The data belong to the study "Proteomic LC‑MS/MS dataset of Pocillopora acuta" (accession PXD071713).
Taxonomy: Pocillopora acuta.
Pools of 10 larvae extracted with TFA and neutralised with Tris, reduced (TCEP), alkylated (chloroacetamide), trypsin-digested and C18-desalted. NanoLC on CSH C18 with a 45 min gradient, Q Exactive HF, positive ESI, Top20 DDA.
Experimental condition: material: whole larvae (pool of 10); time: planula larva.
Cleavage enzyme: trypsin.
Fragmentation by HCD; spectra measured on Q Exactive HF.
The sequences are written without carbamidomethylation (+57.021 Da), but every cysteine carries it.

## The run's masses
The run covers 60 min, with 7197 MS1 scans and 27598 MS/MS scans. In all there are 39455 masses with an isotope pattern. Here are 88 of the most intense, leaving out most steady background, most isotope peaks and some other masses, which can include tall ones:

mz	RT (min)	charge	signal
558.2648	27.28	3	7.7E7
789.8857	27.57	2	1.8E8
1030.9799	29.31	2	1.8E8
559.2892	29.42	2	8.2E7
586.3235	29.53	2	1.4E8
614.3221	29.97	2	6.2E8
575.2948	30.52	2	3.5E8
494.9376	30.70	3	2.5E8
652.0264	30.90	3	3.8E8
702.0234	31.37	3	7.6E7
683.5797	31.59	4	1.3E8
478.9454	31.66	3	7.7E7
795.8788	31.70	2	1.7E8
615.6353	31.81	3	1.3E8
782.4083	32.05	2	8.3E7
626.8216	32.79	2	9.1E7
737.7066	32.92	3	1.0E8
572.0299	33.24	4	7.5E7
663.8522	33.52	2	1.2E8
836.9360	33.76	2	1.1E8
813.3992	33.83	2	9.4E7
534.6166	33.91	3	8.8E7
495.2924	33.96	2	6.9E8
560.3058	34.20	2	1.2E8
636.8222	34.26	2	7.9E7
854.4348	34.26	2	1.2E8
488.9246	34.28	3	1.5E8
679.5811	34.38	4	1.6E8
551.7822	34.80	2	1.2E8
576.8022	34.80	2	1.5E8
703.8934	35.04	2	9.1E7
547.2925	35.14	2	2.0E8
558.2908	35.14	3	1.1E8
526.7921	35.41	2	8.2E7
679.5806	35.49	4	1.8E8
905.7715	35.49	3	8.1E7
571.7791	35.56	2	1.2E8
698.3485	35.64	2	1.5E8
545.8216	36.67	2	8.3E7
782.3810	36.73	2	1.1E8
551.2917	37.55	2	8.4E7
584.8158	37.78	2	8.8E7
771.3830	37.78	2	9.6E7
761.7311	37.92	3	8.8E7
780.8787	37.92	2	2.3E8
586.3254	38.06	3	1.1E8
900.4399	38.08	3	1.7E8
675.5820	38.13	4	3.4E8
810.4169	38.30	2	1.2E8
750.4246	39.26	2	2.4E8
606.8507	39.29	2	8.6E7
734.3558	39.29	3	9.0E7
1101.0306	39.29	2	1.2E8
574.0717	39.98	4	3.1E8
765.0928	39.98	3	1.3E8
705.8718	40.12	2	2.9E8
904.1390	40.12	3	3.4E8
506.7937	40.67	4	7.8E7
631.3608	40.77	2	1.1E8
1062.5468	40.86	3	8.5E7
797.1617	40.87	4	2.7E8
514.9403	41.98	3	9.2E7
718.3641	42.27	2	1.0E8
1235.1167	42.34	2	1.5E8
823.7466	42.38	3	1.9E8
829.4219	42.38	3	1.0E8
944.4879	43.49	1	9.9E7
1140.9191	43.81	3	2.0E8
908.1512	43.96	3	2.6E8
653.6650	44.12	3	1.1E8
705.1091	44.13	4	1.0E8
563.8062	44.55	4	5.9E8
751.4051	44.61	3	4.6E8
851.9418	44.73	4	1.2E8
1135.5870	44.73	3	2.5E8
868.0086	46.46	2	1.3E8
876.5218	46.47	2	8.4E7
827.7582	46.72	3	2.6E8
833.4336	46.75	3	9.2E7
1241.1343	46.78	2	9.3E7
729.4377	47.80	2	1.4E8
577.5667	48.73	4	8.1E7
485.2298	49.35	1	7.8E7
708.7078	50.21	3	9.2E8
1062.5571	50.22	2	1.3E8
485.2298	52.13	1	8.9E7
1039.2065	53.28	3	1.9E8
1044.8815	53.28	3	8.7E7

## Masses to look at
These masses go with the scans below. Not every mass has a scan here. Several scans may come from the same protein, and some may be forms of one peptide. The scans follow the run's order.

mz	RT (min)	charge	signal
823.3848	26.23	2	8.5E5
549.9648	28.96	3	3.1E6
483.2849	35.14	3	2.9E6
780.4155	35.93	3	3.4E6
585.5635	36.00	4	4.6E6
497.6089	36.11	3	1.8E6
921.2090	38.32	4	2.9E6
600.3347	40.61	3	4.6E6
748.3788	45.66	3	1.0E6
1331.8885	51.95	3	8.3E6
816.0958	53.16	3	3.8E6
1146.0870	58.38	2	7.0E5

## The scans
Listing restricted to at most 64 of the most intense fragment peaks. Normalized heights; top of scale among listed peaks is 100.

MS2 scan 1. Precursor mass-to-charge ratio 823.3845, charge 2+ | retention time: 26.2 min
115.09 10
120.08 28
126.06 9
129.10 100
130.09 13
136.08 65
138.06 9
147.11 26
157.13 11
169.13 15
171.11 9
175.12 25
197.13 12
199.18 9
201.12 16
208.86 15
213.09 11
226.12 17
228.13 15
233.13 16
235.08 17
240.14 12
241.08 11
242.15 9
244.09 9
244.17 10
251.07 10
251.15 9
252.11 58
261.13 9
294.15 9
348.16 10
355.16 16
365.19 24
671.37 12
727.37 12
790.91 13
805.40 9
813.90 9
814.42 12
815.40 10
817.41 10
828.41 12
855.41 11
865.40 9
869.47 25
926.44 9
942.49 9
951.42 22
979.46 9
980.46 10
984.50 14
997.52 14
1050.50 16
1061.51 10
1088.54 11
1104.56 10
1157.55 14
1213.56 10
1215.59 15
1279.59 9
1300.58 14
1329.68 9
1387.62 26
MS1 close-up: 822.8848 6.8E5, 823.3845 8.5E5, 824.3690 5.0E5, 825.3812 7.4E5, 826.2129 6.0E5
Proposed sequence: KPVADDTGQATEEER
Reliability: 0.60
Also possible: something unlisted - 0.40
From: C2 domain-containing protein (pdam_00005757, A0A3M6UV64, Pocillopora damicornis), if the peptide is right
Annotated peaks: y1 at 175.12, b7 at 727.37, b12 at 1213.56

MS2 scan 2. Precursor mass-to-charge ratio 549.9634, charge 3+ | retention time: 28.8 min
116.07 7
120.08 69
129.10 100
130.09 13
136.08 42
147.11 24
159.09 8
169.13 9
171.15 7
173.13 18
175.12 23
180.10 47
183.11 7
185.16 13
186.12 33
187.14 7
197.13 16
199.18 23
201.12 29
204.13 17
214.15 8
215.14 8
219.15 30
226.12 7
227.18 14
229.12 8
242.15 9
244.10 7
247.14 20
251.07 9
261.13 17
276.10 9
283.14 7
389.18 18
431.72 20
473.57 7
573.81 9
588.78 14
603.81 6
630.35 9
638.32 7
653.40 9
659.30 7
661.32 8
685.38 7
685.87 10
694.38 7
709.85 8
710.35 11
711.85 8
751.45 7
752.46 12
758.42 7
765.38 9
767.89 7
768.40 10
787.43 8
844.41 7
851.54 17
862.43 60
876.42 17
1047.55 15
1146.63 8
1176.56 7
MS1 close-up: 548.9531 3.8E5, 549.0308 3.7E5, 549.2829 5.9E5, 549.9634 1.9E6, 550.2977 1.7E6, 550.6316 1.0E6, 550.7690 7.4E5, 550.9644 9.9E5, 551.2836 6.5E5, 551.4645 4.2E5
Proposed sequence: no peptide assigned

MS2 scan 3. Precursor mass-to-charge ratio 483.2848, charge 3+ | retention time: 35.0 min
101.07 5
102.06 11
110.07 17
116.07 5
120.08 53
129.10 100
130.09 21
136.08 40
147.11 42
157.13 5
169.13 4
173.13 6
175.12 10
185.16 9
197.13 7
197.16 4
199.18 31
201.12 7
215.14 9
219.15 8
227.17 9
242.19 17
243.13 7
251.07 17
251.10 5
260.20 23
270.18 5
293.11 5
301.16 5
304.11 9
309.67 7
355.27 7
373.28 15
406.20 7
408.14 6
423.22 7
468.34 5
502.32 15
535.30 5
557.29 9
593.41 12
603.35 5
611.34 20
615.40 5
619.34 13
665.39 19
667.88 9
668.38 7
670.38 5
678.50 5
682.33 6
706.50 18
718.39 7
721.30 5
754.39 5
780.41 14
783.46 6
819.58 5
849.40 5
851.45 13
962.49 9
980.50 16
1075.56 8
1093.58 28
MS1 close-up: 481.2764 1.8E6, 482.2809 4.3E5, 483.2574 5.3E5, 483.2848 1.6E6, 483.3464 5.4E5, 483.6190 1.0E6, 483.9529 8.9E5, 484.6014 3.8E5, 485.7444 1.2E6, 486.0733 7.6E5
Proposed sequence: LLKLEADYELLK
Reliability: 0.99
From: Uncharacterized protein (pdam_00001022, A0A3M6T6I6, Pocillopora damicornis)
Annotated peaks: y1 at 147.11, y2 at 260.20, y3 at 373.28, y4 at 502.32, y5 at 665.39, y6 at 780.41, y7 at 851.45, y8 at 980.50, y9 at 1093.58, y10(2+) at 611.34, y11(2+) at 667.88, b2 at 227.17, b3 at 355.27, b7 at 783.46, b9 at 1075.56, y1-H2O at 129.10, y1-NH3 at 130.09, y2-H2O at 242.19, y8-H2O at 962.49, b3-H2O(2+) at 169.13, a2 at 199.18, int LE-CO at 215.14, int LE at 243.13, int YE at 293.11, int YEL at 406.20, int DYE at 408.14, E immonium at 102.06, Y immonium at 136.08

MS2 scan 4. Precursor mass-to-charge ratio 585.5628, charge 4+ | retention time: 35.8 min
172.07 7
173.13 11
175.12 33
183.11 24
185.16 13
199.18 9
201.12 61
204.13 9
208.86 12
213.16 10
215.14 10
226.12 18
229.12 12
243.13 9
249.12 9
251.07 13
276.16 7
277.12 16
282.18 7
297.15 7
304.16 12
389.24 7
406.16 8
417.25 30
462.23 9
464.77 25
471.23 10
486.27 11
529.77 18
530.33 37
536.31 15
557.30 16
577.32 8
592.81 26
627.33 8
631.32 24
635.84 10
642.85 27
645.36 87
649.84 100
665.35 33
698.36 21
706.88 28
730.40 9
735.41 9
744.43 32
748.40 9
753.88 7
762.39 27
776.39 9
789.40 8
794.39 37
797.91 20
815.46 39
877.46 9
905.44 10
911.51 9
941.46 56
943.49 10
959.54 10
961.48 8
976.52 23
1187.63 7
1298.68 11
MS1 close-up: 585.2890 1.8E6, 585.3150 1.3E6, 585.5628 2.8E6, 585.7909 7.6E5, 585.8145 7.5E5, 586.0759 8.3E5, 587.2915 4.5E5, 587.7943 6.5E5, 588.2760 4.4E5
Proposed sequence: RPFTEVFVHANPQAVDLLER isolated at M+1
Reliability: 0.99
From: mitogen-activated protein kinase (PMEA_00005135, A0AAU9WE68, Pocillopora meandrina)
Annotated peaks: y1 at 175.12, y2 at 304.16, y3 at 417.25, y4 at 530.33, y5 at 645.36, y6 at 744.43, y7 at 815.46, b5 at 631.32, b7 at 877.46, b8 at 976.52, b9(2+) at 557.30, b10(2+) at 592.81, b11 at 1298.68, b11(2+) at 649.84, b12(2+) at 698.36, b13(2+) at 762.39, b14(2+) at 797.91, b13-NH3(2+) at 753.88, b14-NH3(2+) at 789.40, int EV-CO at 201.12, int LE-CO at 215.14, int PQ at 226.12, int EV at 229.12, int LE at 243.13, int FT at 249.12, int PQA at 297.15

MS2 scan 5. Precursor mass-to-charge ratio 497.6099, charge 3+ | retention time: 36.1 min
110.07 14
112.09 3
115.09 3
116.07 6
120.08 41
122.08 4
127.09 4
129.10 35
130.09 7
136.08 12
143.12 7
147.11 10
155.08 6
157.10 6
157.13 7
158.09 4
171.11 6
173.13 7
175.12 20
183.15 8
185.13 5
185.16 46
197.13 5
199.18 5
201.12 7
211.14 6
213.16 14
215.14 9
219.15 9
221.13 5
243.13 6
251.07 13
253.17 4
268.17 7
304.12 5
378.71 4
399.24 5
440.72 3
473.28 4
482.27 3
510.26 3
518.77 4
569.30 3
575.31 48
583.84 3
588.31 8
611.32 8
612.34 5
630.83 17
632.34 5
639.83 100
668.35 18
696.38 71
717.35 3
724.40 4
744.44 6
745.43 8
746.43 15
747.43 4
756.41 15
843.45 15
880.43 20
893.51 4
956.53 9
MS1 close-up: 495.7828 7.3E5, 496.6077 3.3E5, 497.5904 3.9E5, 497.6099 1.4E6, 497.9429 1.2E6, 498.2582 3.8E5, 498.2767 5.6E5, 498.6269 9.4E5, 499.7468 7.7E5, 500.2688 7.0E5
Proposed sequence: VLELRPDFFQAR
Reliability: 0.99
From: J domain-containing protein (pdam_00003454, A0A3M6V4Q6, Pocillopora damicornis)
Annotated peaks: y1 at 175.12, y5 at 668.35, y7 at 880.43, y7(2+) at 440.72, y8(2+) at 518.77, y9(2+) at 575.31, y10(2+) at 639.83, y11(2+) at 696.38, b2 at 213.16, y1-NH3 at 158.09, y8-NH3(2+) at 510.26, y10-H2O(2+) at 630.83, a2 at 185.16, int LE-CO at 215.14, int LE at 243.13, int ELR at 399.24, R-NH3 immonium at 112.09, F immonium at 120.08

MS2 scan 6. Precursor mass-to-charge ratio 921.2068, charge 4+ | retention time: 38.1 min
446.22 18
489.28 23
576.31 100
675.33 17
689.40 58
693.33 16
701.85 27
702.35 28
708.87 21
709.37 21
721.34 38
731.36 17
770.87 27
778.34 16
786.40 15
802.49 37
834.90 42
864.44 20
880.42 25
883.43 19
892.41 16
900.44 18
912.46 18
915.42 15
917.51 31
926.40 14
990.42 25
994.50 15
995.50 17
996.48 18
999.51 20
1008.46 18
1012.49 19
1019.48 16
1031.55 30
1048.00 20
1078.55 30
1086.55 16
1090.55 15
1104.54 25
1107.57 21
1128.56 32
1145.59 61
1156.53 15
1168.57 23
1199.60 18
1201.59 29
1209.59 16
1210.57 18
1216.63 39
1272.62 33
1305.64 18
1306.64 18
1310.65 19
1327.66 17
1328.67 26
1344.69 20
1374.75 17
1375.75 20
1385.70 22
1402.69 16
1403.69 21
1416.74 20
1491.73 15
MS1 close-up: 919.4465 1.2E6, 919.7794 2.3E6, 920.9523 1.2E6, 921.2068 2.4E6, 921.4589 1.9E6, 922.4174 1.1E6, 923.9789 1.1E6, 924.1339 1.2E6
Proposed sequence: SVKDQLDNVETVYKDSTDGLQQANNDLISSQVR isolated at M+2
Reliability: 0.98
From: Uncharacterized protein (pdam_00001022, A0A3M6T6I6, Pocillopora damicornis)
Annotated peaks: y4 at 489.28, y5 at 576.31, y6 at 689.40, y8 at 917.51, y9 at 1031.55, y10 at 1145.59, y11 at 1216.63, y12 at 1344.69, b7 at 786.40, b8 at 900.44, b9 at 999.51, b10 at 1128.56, b12 at 1328.67, b13 at 1491.73, b18(2+) at 1019.48, b19(2+) at 1048.00, b20(2+) at 1104.54, b21(2+) at 1168.57, y11-NH3 at 1199.60, y12-NH3 at 1327.66

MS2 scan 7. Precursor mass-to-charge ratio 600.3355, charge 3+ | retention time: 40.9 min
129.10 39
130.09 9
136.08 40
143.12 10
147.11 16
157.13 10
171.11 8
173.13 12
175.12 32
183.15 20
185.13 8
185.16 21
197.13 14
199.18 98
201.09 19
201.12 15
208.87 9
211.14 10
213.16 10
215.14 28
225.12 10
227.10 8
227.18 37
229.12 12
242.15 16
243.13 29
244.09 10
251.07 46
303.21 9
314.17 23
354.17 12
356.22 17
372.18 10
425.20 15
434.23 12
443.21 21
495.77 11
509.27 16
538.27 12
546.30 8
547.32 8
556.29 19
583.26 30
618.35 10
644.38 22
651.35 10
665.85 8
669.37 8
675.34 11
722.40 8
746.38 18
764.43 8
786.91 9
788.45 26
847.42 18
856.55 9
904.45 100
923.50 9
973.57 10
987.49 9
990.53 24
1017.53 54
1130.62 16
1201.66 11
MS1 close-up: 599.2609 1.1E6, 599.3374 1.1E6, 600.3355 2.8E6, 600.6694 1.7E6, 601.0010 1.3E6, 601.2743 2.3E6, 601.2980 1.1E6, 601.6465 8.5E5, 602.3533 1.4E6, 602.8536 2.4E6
Proposed sequence: LIEIEALLGTAENEKR
Reliability: 0.99
From: Uncharacterized protein (pdam_00001022, A0A3M6T6I6, Pocillopora damicornis)
Annotated peaks: y1 at 175.12, y2 at 303.21, y4 at 546.30, y5 at 675.34, y6 at 746.38, y7 at 847.42, y8 at 904.45, y9 at 1017.53, y9(2+) at 509.27, y10 at 1130.62, y11 at 1201.66, y12(2+) at 665.85, y13(2+) at 722.40, y14(2+) at 786.91, b2 at 227.18, b3 at 356.22, a2 at 199.18, int IEA at 314.17, int EIE-H2O at 354.17, int EIE at 372.18, int EIEA at 443.21

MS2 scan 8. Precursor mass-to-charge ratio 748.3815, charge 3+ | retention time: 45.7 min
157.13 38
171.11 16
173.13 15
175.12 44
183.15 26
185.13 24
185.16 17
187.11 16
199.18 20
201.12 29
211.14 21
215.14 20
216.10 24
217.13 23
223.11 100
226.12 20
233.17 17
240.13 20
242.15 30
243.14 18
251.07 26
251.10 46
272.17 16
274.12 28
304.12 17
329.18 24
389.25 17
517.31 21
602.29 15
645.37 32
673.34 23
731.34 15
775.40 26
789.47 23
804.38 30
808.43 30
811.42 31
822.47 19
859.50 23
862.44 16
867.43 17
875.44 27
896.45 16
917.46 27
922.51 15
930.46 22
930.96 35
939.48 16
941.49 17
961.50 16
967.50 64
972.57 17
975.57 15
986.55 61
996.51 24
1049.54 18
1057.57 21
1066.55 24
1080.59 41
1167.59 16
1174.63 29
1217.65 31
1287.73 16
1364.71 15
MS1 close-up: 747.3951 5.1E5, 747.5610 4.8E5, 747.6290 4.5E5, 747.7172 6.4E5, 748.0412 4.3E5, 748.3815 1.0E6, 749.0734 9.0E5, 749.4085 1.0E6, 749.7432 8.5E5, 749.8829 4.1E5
Proposed sequence: SYLQEAGQFHLGEFVNVFR isolated at M+2
Reliability: 0.99
From: DNA damage-binding protein 1 (pdam_00016147, A0A3M6UTJ2, Pocillopora damicornis)
Annotated peaks: y1 at 175.12, y8 at 967.50, y9 at 1080.59, y10 at 1217.65, y11 at 1364.71, y13(2+) at 775.40, y15(2+) at 875.44, y16(2+) at 939.48, b2 at 251.10, b14(2+) at 804.38, y16-H2O(2+) at 930.46, y16-NH3(2+) at 930.96, b7-H2O at 731.34, a2 at 223.11

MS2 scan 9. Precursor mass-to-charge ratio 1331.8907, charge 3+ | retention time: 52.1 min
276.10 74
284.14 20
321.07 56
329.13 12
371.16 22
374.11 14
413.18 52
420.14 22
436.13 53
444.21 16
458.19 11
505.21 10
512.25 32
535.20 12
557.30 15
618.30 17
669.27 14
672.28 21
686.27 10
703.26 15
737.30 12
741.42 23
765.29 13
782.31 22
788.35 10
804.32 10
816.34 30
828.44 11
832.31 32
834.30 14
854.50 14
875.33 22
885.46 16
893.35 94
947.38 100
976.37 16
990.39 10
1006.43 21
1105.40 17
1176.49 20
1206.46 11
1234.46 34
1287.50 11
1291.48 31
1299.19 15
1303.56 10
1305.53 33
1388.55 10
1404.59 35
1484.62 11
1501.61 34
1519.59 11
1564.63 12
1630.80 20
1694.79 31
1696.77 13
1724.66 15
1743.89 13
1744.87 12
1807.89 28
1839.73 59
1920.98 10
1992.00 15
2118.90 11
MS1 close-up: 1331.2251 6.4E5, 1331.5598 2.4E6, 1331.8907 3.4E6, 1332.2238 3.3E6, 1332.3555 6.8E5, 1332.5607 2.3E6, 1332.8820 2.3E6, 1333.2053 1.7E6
Proposed sequence: unknown

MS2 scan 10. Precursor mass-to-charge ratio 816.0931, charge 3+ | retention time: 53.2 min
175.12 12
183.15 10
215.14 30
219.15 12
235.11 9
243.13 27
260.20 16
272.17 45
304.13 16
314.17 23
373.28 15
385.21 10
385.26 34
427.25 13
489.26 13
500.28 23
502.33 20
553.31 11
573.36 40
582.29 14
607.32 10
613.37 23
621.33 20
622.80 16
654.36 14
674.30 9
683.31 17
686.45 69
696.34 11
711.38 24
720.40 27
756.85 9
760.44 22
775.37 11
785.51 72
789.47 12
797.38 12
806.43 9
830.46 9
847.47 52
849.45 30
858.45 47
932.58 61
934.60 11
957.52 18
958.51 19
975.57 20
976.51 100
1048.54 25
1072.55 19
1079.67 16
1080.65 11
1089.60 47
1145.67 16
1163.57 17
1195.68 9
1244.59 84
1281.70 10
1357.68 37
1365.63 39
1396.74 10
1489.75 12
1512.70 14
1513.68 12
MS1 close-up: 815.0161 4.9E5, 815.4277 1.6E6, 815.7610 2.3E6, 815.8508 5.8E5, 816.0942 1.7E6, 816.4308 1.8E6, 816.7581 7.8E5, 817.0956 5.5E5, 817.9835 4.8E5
Proposed sequence: RVEPATGFVDGDLIESFLDLPR
Reliability: 0.99
From: DNA damage-binding protein 1 (pdam_00016147, A0A3M6UTJ2, Pocillopora damicornis)
Annotated peaks: y1 at 175.12, y2 at 272.17, y4 at 500.28, y5 at 613.37, y6 at 760.44, y7 at 847.47, y8 at 976.51, y9 at 1089.60, y13 at 1489.75, b5 at 553.31, b6 at 654.36, b7 at 711.38, b8 at 858.45, b9 at 957.52, b10 at 1072.55, b12 at 1244.59, b12(2+) at 622.80, b13 at 1357.68, y8-H2O at 958.51, a8 at 830.46, int IE-CO at 215.14, int SF at 235.11, int IE at 243.13

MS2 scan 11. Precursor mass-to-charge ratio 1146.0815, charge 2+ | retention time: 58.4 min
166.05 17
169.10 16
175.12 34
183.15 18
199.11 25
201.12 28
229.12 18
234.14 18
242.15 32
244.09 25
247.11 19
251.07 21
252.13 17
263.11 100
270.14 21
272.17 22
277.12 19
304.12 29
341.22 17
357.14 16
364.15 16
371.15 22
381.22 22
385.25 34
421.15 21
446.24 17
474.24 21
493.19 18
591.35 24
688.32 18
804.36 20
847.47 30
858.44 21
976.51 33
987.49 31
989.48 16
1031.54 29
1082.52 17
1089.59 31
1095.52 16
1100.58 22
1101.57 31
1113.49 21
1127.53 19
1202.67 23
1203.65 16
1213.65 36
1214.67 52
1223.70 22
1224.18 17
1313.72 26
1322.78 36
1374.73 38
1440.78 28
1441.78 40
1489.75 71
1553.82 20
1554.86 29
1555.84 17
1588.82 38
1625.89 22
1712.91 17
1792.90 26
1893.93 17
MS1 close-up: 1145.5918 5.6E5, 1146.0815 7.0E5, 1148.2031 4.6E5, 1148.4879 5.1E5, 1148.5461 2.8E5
Proposed sequence: VEPATGFVDGDLIESFLDLPR isolated at M+1
Reliability: 0.99
From: DNA damage-binding protein 1 (pdam_00016147, A0A3M6UTJ2, Pocillopora damicornis)
Annotated peaks: y1 at 175.12, y2 at 272.17, y3 at 385.25, y7 at 847.47, y8 at 976.51, y9 at 1089.59, y10 at 1202.67, y12 at 1374.73, y13 at 1489.75, y14 at 1588.82, y16 at 1792.90, y19(2+) at 1031.54, b2 at 229.12, a2 at 201.12, int PAT-H2O at 252.13, int PAT at 270.14, int ESF at 364.15

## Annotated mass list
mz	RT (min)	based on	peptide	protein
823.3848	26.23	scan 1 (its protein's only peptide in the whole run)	KPVADDTGQATEEER (uncertain)	C2 domain-containing protein (A0A3M6UV64), if the peptide is right (rests on one peptide)
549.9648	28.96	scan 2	unassigned	-
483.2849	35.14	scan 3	LLKLEADYELLK	Uncharacterized protein (A0A3M6T6I6)
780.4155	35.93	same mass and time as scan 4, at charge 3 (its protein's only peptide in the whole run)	RPFTEVFVHANPQAVDLLER isolated at M+1	mitogen-activated protein kinase (A0AAU9WE68) (rests on one peptide)
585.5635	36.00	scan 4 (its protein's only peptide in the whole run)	RPFTEVFVHANPQAVDLLER isolated at M+1	mitogen-activated protein kinase (A0AAU9WE68) (rests on one peptide)
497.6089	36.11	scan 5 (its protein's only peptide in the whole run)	VLELRPDFFQAR	J domain-containing protein (A0A3M6V4Q6) (rests on one peptide)
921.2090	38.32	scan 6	SVKDQLDNVETVYKDSTDGLQQANNDLISSQVR isolated at M+2	Uncharacterized protein (A0A3M6T6I6)
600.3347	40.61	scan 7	LIEIEALLGTAENEKR	Uncharacterized protein (A0A3M6T6I6)
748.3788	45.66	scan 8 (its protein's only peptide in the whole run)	SYLQEAGQFHLGEFVNVFR isolated at M+2	DNA damage-binding protein 1 (A0A3M6UTJ2) (rests on one peptide)
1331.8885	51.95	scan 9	unassigned	-
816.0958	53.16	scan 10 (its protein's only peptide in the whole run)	RVEPATGFVDGDLIESFLDLPR	DNA damage-binding protein 1 (A0A3M6UTJ2) (rests on one peptide)
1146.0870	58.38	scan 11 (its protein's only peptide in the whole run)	VEPATGFVDGDLIESFLDLPR isolated at M+1	DNA damage-binding protein 1 (A0A3M6UTJ2) (rests on one peptide)

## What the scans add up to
- Scans 3, 6 and 7: 3 peptides of Uncharacterized protein (pdam_00001022, A0A3M6T6I6, Pocillopora damicornis). These scans cover residues 3237-3252, 3265-3276 and 3562-3594 of its 3917 residues.
- Scans 8, 10 and 11: 3 peptides of DNA damage-binding protein 1 (pdam_00016147, A0A3M6UTJ2, Pocillopora damicornis). These scans cover residues 1065-1083 and 1137-1158 of its 1196 residues.